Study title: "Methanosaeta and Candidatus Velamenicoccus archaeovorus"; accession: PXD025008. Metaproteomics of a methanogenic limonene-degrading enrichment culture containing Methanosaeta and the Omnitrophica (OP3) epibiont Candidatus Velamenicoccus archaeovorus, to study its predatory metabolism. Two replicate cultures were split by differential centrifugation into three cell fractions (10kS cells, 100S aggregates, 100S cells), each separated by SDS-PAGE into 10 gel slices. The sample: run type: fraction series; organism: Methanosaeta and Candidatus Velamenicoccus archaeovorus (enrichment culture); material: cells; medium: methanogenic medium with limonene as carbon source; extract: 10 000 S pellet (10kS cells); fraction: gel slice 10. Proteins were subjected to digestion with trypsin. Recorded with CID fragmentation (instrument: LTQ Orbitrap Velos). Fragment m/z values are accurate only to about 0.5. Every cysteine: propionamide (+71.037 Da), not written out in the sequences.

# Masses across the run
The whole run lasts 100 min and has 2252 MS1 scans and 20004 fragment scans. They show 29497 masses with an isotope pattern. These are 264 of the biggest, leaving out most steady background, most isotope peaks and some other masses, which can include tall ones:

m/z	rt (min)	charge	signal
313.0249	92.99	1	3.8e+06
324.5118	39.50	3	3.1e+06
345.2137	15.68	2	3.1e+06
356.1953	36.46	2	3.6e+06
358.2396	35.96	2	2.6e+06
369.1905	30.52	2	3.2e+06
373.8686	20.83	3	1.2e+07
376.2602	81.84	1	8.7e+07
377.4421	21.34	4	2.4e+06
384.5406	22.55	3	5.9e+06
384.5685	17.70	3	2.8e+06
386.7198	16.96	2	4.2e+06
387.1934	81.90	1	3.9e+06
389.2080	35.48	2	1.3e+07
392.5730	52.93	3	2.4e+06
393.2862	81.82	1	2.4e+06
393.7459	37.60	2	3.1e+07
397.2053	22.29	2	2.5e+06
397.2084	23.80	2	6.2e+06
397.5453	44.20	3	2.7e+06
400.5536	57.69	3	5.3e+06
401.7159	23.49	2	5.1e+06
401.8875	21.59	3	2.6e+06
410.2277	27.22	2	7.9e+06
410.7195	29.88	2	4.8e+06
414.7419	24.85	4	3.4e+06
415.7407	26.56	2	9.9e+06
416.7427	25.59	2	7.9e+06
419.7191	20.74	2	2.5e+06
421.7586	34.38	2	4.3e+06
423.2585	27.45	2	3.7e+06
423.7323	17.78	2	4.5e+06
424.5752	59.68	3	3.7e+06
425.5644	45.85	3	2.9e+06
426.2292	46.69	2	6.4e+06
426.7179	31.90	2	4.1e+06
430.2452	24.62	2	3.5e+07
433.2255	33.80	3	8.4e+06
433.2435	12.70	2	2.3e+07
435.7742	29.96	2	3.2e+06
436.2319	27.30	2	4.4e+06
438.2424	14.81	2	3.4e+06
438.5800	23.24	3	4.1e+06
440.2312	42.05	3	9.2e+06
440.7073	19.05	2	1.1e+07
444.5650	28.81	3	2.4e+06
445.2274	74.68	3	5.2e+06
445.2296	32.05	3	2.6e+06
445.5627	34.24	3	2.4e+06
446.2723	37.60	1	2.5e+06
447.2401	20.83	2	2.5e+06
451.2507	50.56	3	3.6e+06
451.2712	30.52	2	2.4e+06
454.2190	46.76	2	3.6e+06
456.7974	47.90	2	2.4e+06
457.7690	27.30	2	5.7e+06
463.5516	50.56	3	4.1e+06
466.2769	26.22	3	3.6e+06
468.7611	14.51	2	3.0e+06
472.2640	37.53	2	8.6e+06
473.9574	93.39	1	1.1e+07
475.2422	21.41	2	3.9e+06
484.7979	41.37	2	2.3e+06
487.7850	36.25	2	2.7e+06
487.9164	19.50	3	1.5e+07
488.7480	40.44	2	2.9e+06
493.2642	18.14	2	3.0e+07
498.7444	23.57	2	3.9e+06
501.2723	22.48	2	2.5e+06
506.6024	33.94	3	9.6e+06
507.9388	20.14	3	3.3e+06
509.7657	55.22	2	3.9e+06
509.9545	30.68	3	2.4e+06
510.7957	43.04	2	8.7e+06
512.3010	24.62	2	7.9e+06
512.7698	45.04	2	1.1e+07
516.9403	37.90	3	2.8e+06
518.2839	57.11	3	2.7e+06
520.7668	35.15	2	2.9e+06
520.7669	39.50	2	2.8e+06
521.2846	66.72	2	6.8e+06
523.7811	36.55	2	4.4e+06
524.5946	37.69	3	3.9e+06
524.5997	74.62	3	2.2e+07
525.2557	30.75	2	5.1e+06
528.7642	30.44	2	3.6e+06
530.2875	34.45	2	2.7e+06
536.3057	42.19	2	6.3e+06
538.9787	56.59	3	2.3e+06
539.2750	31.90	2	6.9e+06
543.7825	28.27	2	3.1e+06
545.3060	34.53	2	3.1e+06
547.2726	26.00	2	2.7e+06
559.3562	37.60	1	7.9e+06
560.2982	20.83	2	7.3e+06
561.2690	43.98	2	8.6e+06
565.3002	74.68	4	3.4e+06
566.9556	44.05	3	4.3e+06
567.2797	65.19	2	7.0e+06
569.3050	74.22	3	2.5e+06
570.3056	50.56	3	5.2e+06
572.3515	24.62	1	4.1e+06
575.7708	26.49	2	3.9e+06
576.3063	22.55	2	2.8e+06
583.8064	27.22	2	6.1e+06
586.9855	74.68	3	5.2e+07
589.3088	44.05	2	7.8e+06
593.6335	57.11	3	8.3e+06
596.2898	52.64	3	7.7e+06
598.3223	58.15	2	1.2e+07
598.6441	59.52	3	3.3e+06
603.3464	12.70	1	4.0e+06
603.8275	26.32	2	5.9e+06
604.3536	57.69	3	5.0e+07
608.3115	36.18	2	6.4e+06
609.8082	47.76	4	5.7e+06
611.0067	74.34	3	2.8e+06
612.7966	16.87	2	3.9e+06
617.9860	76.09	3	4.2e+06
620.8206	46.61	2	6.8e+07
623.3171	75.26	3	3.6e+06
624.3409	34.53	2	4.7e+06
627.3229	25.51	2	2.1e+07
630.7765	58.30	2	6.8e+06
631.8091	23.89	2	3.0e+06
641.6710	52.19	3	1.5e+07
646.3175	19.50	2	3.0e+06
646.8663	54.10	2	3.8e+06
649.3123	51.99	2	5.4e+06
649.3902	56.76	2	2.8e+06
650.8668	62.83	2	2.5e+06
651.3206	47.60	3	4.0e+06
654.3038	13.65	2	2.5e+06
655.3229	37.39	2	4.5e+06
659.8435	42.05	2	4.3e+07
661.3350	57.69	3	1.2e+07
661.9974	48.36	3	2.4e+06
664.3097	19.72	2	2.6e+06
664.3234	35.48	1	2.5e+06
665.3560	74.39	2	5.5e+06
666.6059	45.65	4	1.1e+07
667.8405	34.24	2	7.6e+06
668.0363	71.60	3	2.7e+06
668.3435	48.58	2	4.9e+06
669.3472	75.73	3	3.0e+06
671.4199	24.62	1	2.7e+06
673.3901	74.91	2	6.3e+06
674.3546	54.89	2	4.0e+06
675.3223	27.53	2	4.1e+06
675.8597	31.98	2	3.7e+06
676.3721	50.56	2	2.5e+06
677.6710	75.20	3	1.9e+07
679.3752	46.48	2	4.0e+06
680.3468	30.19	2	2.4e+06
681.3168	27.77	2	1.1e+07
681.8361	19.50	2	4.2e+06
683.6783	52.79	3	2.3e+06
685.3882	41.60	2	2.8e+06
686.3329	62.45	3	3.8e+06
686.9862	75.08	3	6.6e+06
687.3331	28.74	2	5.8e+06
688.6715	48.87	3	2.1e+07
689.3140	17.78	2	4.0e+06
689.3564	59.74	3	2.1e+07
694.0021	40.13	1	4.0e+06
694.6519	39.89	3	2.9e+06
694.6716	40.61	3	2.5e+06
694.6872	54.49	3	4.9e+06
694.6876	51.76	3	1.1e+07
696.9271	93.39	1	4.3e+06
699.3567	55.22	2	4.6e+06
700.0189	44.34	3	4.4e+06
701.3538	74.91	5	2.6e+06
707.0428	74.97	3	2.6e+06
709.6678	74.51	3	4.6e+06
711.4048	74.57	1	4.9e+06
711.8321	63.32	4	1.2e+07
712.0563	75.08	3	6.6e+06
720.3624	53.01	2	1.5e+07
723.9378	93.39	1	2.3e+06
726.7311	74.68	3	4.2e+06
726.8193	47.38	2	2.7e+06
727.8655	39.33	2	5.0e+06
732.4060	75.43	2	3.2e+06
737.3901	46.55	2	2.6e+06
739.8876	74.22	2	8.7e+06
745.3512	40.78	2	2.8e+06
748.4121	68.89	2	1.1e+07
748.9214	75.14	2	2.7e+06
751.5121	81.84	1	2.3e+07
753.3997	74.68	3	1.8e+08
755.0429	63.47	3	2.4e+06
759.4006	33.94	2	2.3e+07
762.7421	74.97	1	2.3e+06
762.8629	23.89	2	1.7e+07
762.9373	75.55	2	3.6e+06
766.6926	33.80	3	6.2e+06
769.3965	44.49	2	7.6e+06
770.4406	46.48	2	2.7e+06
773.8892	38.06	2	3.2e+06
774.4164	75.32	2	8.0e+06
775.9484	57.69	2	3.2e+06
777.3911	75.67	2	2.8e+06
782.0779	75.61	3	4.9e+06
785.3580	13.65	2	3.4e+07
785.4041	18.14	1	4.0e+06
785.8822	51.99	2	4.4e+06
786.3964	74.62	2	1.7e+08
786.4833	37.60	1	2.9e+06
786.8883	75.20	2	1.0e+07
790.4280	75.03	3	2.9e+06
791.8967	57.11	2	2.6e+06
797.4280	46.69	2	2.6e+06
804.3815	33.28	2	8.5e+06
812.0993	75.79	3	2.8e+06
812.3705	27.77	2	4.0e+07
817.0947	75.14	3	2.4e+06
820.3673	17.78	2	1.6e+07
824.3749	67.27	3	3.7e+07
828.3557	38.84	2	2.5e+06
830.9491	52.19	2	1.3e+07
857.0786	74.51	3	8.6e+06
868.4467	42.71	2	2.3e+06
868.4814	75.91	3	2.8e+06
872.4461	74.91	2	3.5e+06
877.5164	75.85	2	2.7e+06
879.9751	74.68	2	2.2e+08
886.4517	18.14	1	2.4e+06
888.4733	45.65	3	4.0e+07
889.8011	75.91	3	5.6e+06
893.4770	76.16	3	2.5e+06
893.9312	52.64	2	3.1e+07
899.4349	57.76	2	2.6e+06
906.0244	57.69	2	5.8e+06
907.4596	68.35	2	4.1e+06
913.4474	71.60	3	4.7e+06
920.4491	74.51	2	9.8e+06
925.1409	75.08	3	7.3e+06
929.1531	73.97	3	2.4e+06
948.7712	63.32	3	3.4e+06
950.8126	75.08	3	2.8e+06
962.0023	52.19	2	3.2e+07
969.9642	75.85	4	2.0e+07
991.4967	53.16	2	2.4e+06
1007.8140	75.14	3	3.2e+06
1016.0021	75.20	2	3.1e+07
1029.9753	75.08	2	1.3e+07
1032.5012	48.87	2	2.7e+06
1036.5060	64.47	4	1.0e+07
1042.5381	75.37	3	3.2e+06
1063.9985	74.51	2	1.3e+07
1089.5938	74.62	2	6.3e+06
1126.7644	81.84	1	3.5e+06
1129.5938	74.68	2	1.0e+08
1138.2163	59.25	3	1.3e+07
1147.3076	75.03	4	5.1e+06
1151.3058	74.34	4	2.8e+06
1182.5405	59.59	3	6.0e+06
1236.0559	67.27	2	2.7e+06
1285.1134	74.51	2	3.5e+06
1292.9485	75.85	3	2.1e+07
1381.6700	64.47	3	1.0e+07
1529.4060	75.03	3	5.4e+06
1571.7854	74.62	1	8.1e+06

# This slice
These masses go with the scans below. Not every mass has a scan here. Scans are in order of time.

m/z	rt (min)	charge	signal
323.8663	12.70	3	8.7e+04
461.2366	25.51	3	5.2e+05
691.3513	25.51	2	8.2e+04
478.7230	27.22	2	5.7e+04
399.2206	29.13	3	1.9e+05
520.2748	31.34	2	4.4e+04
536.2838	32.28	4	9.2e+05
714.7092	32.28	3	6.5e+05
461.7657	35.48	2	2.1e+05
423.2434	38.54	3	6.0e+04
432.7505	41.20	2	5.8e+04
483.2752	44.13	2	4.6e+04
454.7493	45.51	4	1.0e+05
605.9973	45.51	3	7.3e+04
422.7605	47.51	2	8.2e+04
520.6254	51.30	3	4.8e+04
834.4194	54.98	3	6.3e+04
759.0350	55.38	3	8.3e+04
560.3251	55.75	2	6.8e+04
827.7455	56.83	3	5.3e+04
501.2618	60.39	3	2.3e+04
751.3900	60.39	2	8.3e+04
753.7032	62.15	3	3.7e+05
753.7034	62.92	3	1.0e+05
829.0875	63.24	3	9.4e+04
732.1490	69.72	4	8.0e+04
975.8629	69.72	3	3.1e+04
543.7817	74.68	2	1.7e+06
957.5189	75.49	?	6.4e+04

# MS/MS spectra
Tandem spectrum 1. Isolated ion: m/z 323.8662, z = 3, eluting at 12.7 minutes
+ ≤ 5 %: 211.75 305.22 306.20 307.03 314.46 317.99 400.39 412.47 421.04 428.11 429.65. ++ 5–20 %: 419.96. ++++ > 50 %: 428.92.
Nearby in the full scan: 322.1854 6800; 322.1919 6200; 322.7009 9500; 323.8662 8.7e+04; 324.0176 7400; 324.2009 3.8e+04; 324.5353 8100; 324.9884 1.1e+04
Call: IGRPGQTLK
Match confidence: secure, 99%
Peak identities:
305.22,b6^2
400.39,y7^2
419.96,y8-H2O^2
428.92,y8^2

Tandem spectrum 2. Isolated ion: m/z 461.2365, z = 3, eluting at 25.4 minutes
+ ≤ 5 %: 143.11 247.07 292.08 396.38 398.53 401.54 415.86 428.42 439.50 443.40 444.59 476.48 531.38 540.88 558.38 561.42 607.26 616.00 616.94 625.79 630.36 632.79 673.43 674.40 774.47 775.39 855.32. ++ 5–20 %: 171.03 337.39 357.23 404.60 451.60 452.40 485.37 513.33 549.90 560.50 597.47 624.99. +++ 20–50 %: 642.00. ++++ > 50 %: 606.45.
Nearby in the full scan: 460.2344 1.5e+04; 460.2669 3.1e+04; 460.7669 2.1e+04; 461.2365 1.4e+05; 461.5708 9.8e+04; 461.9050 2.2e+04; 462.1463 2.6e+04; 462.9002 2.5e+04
Call: VAIEGHTDSDPIK
Match confidence: secure, 99%
Peak identities:
171.03,b2
357.23,y3
428.42,y12^3
485.37,y9^2
513.33,b10^2
540.88,y10-H2O^2
549.90,y10^2
606.45,y11^2
642.00,y12^2

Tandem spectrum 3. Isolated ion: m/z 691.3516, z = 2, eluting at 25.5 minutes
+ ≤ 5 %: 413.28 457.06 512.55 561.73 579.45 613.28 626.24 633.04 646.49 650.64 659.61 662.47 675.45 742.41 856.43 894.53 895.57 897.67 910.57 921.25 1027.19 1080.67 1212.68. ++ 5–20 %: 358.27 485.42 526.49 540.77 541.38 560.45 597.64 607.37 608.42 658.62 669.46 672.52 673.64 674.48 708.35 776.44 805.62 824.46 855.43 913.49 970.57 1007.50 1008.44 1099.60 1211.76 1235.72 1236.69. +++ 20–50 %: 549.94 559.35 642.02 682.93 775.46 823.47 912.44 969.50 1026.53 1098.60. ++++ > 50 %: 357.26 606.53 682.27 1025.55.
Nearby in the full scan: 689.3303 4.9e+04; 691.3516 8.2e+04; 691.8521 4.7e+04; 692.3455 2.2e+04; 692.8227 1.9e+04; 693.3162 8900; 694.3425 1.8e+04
Same neutral mass as scan 2, in a different charge state and at about the same time. The peaks in common include scan 2's y3, y9^2, y10^2, y11^2 and y12^2.
Call: VAIEGHTDSDPIK
Match confidence: secure, 99%
Peak identities:
357.26,y3
358.27,y3 13C
413.28,b4
485.42,y9^2
541.38,y5-H2O
549.94,y10^2
559.35,y5
560.45,y5 13C
579.45,a6
606.53,y11^2
642.02,y12^2
682.27,precursor-H2O^2
708.35,b7
775.46,y7
776.44,y7 13C
823.47,b8
824.46,b8 13C
894.53,y8-H2O
910.57,b9
912.44,y8
913.49,y8 13C
969.50,y9
970.57,y9 13C
1007.50,b10-H2O
1008.44,b10-H2O 13C
1025.55,b10
1026.53,b10 13C
1098.60,y10
1099.60,y10 13C
1211.76,y11
1212.68,y11 13C
1235.72,b12
1236.69,b12 13C

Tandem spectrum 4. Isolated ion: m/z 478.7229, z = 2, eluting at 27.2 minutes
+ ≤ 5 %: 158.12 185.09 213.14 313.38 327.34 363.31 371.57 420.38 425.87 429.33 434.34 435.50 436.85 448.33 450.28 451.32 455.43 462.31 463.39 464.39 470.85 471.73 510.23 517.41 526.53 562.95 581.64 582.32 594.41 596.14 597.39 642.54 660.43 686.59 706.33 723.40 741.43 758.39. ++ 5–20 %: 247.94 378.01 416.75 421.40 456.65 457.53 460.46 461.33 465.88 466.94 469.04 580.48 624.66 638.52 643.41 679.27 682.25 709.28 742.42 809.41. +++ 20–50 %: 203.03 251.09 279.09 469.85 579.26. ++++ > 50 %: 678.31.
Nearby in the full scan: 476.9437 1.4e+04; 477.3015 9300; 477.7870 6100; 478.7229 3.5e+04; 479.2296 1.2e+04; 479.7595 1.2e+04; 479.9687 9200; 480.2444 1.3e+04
Call: FMVTDDTK
Match confidence: secure, 98%
Peak identities:
251.09,a2
279.09,b2
363.31,y3
469.85,precursor-H2O^2
579.26,y5
678.31,y6
679.27,y6 13C
709.28,b6
809.41,y7

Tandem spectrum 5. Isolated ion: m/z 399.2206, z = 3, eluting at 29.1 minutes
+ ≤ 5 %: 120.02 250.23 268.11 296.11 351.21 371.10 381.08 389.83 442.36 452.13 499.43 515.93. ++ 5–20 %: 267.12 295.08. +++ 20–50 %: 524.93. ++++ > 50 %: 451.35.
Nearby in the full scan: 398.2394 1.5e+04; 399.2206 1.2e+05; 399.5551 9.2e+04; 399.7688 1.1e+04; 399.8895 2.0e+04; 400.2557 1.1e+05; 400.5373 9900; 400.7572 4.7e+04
Call: FFVTSDKPVR
Match confidence: secure, 99%
Peak identities:
267.12,a2
295.08,b2
351.21,y6^2
371.10,y3
442.36,y8-H2O^2
451.35,y8^2
524.93,y9^2

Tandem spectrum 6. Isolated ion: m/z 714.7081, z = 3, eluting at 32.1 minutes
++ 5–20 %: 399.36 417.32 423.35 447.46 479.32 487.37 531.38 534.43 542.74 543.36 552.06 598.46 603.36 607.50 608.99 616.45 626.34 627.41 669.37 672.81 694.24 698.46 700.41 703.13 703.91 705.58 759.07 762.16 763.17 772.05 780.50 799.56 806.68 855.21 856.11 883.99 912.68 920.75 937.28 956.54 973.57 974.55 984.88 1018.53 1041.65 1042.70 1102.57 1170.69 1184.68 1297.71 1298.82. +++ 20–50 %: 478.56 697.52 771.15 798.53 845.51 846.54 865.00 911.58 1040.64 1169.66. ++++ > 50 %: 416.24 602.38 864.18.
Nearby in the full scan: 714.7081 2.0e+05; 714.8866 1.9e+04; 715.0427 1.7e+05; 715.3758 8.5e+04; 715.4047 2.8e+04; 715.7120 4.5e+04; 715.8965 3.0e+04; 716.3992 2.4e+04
Call: LREQVATLEEQKDADLQR
Match confidence: secure, 99%
Peak identities:
416.24,y3
417.32,y3 13C
423.35,y7^2
487.37,y8^2
531.38,y4
552.06,y9^2
598.46,a5
602.38,y5
603.36,y5 13C
607.50,y10-H2O^2
616.45,y10^2
626.34,b5
627.41,b5 13C
672.81,y11^2
697.52,b6
698.46,b6 13C
700.41,y6-NH3
759.07,y13^2
762.16,b13-H2O^2
771.15,b13^2
780.50,b7-H2O
798.53,b7
799.56,b7 13C
806.68,b14^2
845.51,y7
846.54,y7 13C
855.21,b15-H2O^2
864.18,b15^2
911.58,b8
912.68,b8 13C
920.75,b16^2
937.28,y16^2
956.54,y8-NH3
973.57,y8
974.55,y8 13C
1040.64,b9
1041.65,b9 13C
1102.57,y9
1169.66,b10
1170.69,b10 13C
1297.71,b11
1298.82,b11 13C

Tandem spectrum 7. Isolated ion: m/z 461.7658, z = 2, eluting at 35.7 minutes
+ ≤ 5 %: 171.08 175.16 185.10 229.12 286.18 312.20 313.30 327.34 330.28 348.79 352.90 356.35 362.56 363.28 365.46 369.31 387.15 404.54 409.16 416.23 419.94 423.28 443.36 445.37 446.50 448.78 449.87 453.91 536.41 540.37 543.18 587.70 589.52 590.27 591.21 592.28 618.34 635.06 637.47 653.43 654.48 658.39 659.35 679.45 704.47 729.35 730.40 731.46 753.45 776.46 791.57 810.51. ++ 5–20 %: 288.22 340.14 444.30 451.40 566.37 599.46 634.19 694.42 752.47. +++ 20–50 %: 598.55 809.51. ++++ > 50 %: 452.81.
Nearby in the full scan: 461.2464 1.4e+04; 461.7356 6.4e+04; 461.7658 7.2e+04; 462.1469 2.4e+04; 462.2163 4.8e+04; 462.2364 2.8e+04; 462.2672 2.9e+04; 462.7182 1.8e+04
Call: IGDTIYLK
Match confidence: secure, 99%
Peak identities:
171.08,b2
423.28,y3
452.81,precursor-H2O^2
536.41,y4
637.47,y5
752.47,y6
753.45,y6 13C
809.51,y7
810.51,y7 13C

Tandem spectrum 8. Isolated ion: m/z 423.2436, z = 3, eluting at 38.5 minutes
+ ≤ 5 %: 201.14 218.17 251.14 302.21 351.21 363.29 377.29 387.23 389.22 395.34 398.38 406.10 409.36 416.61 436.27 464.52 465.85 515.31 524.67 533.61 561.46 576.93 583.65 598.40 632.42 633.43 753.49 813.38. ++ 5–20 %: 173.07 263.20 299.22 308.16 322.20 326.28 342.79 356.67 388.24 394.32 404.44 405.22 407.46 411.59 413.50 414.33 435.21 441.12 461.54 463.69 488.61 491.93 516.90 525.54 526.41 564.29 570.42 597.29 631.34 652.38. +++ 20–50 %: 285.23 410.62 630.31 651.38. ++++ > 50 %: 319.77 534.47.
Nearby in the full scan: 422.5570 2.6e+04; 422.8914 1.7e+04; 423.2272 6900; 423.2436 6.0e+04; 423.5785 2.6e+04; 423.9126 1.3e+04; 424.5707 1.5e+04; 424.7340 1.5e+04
Call: SLWKDIHLQK
Match confidence: secure, 99%
Peak identities:
173.07,a2
201.14,b2
319.77,y5^2
377.29,y6^2
387.23,b3
388.24,y3
389.22,y3 13C
441.12,b7^2 or y7^2
515.31,b4
525.54,y4 or y8-H2O^2
534.47,y8^2
561.46,b9^2
630.31,b5
631.34,b5 13C
753.49,y6

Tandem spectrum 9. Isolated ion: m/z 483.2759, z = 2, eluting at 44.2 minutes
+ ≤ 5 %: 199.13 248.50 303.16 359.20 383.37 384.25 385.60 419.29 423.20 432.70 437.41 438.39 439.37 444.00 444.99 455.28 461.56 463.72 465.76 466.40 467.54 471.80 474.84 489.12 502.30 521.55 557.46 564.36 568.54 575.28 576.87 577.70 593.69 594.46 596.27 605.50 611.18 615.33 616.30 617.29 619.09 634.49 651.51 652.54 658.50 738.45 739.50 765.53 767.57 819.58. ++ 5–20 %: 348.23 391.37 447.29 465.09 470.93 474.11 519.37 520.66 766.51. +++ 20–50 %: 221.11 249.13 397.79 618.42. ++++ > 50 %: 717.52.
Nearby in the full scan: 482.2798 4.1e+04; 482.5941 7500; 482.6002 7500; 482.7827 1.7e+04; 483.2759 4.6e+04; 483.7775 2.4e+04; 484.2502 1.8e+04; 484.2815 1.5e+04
Call: TFVVQPFK
Match confidence: secure, 99%
Peak identities:
221.11,a2
249.13,b2
348.23,b3
391.37,y3
447.29,b4
474.11,precursor-H2O^2
502.30,y4-NH3
519.37,y4
575.28,b5
618.42,y5
717.52,y6
819.58,b7

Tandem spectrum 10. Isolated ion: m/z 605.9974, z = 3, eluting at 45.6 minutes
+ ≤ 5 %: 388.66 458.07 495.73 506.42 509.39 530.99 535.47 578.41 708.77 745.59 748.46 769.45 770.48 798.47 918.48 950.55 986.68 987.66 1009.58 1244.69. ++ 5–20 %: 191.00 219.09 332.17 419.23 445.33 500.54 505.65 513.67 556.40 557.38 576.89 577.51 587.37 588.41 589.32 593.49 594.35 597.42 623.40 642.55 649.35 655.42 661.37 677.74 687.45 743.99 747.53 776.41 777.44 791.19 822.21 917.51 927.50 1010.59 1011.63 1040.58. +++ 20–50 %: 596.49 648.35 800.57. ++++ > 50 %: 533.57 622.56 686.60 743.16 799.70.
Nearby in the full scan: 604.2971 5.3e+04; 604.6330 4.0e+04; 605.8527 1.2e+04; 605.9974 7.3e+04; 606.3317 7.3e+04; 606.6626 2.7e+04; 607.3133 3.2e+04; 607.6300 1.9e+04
Call: SMILKPEQIKDNPFR
Match confidence: secure, 99%
Peak identities:
219.09,b2
332.17,b3
419.23,y3
445.33,b4 or y7^2
500.54,y8-H2O^2
509.39,y8^2
533.57,y13^3
556.40,b5-NH3
557.38,b5-NH3 13C
622.56,y10^2
642.55,b11^2
648.35,y5
649.35,y5 13C
686.60,y11^2
743.16,y12^2
776.41,y6
777.44,y6 13C
799.70,y13^2
927.50,b8
1040.58,b9

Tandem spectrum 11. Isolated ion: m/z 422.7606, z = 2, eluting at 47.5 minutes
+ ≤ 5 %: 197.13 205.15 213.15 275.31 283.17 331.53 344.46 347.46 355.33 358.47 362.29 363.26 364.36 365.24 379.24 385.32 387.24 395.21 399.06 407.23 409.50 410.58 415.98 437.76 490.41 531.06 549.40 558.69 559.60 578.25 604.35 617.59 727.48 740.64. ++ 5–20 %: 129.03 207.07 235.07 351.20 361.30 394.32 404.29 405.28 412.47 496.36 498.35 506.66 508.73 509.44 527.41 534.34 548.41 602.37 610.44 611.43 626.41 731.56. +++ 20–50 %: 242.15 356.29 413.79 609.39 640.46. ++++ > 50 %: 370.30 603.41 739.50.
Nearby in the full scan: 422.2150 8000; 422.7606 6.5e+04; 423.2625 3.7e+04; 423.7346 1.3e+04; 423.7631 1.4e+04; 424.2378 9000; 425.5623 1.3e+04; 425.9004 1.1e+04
Call: LKIGDLVS
Match confidence: probable, 95%
Peak identities:
205.15,y2
242.15,b2
355.33,b3
370.30,b7^2
394.32,b4-H2O
412.47,b4
413.79,precursor-H2O^2
509.44,b5-H2O
527.41,b5
603.41,y6
604.35,y6 13C
640.46,b6
731.56,y7
739.50,b7
740.64,b7 13C

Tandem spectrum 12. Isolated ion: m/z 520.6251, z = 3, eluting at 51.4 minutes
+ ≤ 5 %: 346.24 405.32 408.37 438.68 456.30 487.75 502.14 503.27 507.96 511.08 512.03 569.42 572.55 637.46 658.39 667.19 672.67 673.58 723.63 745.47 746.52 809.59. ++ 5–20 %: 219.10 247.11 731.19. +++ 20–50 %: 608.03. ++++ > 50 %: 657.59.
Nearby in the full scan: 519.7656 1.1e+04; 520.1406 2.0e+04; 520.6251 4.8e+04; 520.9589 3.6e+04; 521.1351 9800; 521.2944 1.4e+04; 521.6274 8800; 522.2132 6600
Call: VFVAELRPALEGMK
Match confidence: secure, 99%
Peak identities:
219.10,a2
247.11,b2
408.37,b7^2
507.96,y9^2
572.55,y10^2
608.03,y11^2
657.59,y12^2
731.19,y13^2
745.47,y7
746.52,y7 13C

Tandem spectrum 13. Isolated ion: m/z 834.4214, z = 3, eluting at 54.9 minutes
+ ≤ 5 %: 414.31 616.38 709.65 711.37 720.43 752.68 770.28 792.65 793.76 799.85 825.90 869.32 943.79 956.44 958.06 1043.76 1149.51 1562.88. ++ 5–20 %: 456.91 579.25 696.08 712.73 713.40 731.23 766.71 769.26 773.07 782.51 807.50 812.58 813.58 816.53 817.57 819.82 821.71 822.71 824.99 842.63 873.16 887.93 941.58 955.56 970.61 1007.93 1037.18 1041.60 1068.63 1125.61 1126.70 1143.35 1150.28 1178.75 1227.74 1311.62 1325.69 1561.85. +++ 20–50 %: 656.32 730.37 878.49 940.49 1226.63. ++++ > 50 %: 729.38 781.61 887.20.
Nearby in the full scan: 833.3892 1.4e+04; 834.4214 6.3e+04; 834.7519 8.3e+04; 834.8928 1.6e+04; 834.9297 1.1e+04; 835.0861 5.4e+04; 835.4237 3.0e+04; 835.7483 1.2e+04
Call: GIDTTKNPIPFEM(ox)AQIPGPEMAK
Match confidence: favoured, 80%
Next best: AVDTTKNPIPFEM(ox)AQIPGPEMAK - outside chance, 10%
Peak identities for the first candidate:
414.31,b8^2
616.38,b6
711.37,y7-H2O
713.40,b7-NH3
729.38,y7
781.61,y14^2
842.63,y8
887.20,b16^2
940.49,b9
941.58,b9 13C
943.79,y17^2
970.61,y9
1041.60,y10
1561.85,y14
1562.88,y14 13C

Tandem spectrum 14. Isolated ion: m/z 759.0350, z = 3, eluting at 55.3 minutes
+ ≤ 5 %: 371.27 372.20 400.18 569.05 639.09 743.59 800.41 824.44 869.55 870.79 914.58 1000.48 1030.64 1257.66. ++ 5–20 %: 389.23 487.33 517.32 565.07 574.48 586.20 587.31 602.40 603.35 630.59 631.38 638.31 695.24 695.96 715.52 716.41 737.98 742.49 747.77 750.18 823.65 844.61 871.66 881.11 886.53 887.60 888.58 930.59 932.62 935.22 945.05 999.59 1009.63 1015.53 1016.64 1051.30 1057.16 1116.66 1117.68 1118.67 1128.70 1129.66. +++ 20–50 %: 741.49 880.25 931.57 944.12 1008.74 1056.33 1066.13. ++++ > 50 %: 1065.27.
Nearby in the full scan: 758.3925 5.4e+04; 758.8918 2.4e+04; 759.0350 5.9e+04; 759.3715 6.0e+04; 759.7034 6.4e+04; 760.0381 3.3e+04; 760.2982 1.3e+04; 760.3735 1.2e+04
Call: ADHSPEYSIM(ox)IEQQLQEIK
Match confidence: secure, 99%
Peak identities:
371.27,y3-H2O
372.20,y3-NH3
389.23,y3
517.32,y4
574.48,b10^2
638.31,y10^2
695.24,b12^2 or y11^2
741.49,y6-NH3
742.49,y6-NH3 13C
800.41,b7
823.65,b14^2
869.55,y7-NH3
880.25,b15^2
886.53,y7
944.12,b16^2
999.59,b17-H2O^2
1008.74,b17^2
1015.53,y8
1016.64,y8 13C
1065.27,b18^2
1128.70,y9
1257.66,y10-H2O

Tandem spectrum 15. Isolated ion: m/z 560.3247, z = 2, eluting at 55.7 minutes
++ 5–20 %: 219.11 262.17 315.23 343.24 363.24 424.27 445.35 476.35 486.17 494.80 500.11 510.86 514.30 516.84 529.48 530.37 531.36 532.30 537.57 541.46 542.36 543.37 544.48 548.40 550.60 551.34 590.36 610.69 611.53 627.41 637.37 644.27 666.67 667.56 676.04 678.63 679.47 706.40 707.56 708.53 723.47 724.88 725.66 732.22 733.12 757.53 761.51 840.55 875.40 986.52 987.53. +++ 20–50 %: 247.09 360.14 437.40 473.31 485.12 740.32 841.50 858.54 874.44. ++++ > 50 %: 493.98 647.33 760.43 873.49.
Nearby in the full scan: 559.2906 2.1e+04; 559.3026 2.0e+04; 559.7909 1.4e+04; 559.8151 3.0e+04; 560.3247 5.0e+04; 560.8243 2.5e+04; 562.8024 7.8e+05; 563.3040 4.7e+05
Call: VFLIGNLTKD
Match confidence: secure, 99%
Peak identities:
219.11,a2
247.09,b2
262.17,y2
360.14,b3
363.24,y3
437.40,y8^2
445.35,a4
473.31,b4
476.35,y4
493.98,b9^2
510.86,y9^2
530.37,b5
551.34,precursor-H2O^2
590.36,y5
627.41,b6-NH3
644.27,b6
647.33,y6
757.53,b7
760.43,y7
761.51,y7 13C
840.55,b8-H2O
841.50,b8-NH3
858.54,b8
873.49,y8
874.44,y8 13C
986.52,b9
987.53,b9 13C

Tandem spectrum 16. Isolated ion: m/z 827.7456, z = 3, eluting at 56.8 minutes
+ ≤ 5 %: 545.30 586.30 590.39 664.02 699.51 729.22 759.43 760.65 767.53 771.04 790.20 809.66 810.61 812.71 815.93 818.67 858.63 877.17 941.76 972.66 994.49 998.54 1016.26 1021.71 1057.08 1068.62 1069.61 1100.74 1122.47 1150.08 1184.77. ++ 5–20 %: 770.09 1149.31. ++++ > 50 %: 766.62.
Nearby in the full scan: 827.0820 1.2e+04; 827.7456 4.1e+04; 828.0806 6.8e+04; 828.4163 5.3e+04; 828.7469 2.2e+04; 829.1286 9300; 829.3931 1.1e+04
Call: LAPSACNSQPWHFIVVDEPATK
Match confidence: probable, 90%
Peak identities:
586.30,a6
766.62,y20^3
770.09,y13^2
790.20,y21^3
812.71,b14^2
858.63,y8
1021.71,y17^2
1149.31,y20^2

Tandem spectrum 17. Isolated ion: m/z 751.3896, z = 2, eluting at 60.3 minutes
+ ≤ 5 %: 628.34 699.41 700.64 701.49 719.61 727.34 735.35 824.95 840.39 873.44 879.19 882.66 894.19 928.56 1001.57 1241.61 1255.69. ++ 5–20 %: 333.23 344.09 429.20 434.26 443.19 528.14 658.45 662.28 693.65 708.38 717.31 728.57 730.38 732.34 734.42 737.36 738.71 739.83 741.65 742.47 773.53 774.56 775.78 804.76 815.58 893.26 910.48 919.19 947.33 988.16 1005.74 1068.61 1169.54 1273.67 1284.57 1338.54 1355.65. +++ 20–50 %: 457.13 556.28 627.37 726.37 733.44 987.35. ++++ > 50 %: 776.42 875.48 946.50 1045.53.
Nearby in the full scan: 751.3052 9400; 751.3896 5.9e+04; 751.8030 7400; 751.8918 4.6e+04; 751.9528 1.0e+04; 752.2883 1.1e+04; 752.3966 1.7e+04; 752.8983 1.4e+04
Call: DIDIVAVNDLTDAK
Match confidence: secure, 99%
Peak identities:
333.23,y3
344.09,b3
429.20,a4
434.26,y4
457.13,b4
556.28,b5
627.37,b6
628.34,b6 13C
662.28,y6
708.38,b7-H2O
726.37,b7
727.34,b7 13C
742.47,precursor-H2O^2
776.42,y7
840.39,b8
875.48,y8
928.56,y9-H2O
946.50,y9
947.33,y9 13C
1045.53,y10
1068.61,b10
1169.54,b11
1255.69,y12-H2O
1273.67,y12
1284.57,b12
1338.54,b13-NH3
1355.65,b13

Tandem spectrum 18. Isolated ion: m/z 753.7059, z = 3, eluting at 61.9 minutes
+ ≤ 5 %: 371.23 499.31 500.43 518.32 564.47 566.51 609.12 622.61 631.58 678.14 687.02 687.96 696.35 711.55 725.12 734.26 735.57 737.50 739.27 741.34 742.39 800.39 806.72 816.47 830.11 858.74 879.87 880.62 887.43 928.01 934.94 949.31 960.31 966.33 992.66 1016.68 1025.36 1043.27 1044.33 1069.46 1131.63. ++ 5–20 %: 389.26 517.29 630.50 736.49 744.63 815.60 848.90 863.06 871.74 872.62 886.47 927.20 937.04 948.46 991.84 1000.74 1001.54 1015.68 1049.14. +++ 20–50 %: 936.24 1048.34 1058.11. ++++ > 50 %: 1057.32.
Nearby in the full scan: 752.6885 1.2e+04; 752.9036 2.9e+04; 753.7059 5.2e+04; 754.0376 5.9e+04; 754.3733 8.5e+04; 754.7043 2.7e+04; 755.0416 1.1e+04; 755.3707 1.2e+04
Against scan 14, the neutral mass is about 15.99 Da lighter. The peaks in common include that scan's b7, y3, y4, y7 and y8. Shifted by that mass, divided by the ion's charge: that scan's b14^2 to 815.60, b16^2 to 936.24, b17^2 to 1000.74, b18^2 to 1057.32.
Call: ADHSPEYSIMIEQQLQEIK
Match confidence: secure, 99%
Peak identities:
389.26,y3
517.29,y4
518.32,y4 13C
800.39,b7
815.60,b14^2
871.74,b15^2
886.47,y7
936.24,b16^2
1000.74,b17^2
1015.68,y8
1016.68,y8 13C
1048.34,b18-H2O^2
1057.32,b18^2
1131.63,b10

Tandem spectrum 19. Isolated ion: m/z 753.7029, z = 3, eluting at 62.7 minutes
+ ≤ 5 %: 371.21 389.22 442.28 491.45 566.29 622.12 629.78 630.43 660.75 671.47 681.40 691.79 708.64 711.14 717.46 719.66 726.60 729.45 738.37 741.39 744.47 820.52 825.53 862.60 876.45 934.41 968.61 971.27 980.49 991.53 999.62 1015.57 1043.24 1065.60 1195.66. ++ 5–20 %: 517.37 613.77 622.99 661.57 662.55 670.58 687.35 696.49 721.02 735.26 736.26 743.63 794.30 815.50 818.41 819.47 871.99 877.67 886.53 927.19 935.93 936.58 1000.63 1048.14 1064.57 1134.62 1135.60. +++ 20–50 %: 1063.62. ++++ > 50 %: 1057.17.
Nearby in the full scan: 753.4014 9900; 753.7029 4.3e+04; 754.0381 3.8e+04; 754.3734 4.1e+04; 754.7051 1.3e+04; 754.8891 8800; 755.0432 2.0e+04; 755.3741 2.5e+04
Same precursor as scan 18. The peaks in common include scan 18's b14^2, b15^2, b16^2, b18^2, y3, y4, y7 and y8.
Call: ADHSPEYSIMIEQQLQEIK
Match confidence: secure, 99%
Peak identities:
389.22,y3
517.37,y4
566.29,b10^2
622.99,b11^2
815.50,b14^2
871.99,b15^2
876.45,y14^2
886.53,y7
935.93,b16^2
968.61,y16^2
1000.63,b17^2 or b9
1015.57,y8
1048.14,b18-H2O^2
1057.17,b18^2

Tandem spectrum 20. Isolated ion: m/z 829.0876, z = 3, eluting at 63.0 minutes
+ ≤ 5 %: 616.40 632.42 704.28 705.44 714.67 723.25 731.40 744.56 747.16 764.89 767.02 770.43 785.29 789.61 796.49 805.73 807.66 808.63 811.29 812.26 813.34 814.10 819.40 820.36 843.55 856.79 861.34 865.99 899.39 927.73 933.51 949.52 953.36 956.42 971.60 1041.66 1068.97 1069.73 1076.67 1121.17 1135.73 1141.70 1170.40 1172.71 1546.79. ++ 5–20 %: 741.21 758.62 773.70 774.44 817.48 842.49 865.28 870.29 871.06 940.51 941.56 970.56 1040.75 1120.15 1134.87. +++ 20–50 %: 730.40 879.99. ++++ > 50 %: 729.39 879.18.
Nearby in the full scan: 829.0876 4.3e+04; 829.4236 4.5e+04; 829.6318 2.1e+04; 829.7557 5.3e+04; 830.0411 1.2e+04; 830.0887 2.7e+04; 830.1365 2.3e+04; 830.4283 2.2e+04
Call: GIDTTKNPIPFEMAQIPGPEMAK
Match confidence: probable, 85%
Peak identities:
616.40,b6
632.42,y6
729.39,y7
773.70,y14^2
842.49,y8
843.55,y8 13C
879.18,b16^2
940.51,b9
941.56,b9 13C
970.56,y9
971.60,y9 13C
1172.71,y11

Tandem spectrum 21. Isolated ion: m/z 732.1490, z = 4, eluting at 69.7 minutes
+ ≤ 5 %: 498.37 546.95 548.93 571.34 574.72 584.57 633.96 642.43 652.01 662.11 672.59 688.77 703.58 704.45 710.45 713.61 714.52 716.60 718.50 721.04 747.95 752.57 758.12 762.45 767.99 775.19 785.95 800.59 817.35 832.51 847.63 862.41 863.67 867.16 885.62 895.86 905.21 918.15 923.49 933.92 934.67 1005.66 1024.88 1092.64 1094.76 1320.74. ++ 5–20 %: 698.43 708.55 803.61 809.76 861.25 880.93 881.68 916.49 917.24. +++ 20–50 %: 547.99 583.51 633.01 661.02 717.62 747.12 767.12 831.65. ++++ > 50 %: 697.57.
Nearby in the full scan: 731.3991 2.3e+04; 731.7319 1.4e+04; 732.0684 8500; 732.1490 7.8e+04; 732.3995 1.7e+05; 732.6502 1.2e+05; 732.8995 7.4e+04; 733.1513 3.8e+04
Call: TGLDLATKYELDLVEVAPQVKPPVCR
Match confidence: secure, 99%
Peak identities:
547.99,y9^2
571.34,b6
583.51,y10^2
633.01,y11^2
642.43,y5
661.02,b12^2
697.57,y12^2
717.62,b13^2
747.12,y13^2
767.12,b14^2
831.65,b15^2
861.25,y15^2
880.93,b16^2
916.49,b17^2
1092.64,b10
1320.74,b12

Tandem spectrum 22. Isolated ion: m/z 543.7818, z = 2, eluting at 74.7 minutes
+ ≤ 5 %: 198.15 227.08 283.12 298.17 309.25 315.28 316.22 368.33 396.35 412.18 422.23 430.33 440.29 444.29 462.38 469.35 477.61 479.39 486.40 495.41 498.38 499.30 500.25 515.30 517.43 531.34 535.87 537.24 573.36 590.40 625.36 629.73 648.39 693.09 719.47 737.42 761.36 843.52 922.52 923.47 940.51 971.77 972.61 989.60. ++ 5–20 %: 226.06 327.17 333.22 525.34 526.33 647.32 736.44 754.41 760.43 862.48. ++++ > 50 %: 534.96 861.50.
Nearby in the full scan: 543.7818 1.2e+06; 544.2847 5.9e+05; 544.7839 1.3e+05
Call: PQTIGQEWK
Match confidence: secure, 99%
Peak identities:
226.06,b2
327.17,b3
333.22,y2
422.23,b4-H2O
440.29,b4
444.29,y3-H2O
462.38,y3
495.41,y8^2
534.96,precursor-H2O^2
647.32,y5
648.39,y5 13C
736.44,b7-H2O
754.41,b7
760.43,y6
761.36,y6 13C
861.50,y7
862.48,y7 13C
922.52,b8-H2O
940.51,b8
972.61,y8-NH3
989.60,y8

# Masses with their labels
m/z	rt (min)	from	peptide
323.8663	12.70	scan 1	IGRPGQTLK
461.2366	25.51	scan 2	VAIEGHTDSDPIK
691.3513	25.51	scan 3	VAIEGHTDSDPIK
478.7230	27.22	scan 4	FMVTDDTK
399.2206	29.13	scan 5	FFVTSDKPVR
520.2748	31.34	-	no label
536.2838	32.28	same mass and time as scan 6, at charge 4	LREQVATLEEQKDADLQR
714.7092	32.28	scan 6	LREQVATLEEQKDADLQR
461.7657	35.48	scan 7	IGDTIYLK
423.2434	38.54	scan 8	SLWKDIHLQK
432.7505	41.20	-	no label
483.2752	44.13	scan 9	TFVVQPFK
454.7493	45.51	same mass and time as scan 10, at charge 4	SMILKPEQIKDNPFR
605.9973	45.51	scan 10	SMILKPEQIKDNPFR
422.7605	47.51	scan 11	LKIGDLVS
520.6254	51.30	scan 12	VFVAELRPALEGMK
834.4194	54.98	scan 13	GIDTTKNPIPFEM(ox)AQIPGPEMAK (uncertain)
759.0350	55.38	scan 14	ADHSPEYSIM(ox)IEQQLQEIK
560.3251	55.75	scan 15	VFLIGNLTKD
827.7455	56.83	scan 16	LAPSACNSQPWHFIVVDEPATK
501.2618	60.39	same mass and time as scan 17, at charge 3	DIDIVAVNDLTDAK
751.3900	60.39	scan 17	DIDIVAVNDLTDAK
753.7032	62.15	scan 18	ADHSPEYSIMIEQQLQEIK
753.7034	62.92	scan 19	ADHSPEYSIMIEQQLQEIK
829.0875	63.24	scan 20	GIDTTKNPIPFEMAQIPGPEMAK
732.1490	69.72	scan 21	TGLDLATKYELDLVEVAPQVKPPVCR
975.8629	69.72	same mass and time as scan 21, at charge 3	TGLDLATKYELDLVEVAPQVKPPVCR
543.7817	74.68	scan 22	PQTIGQEWK
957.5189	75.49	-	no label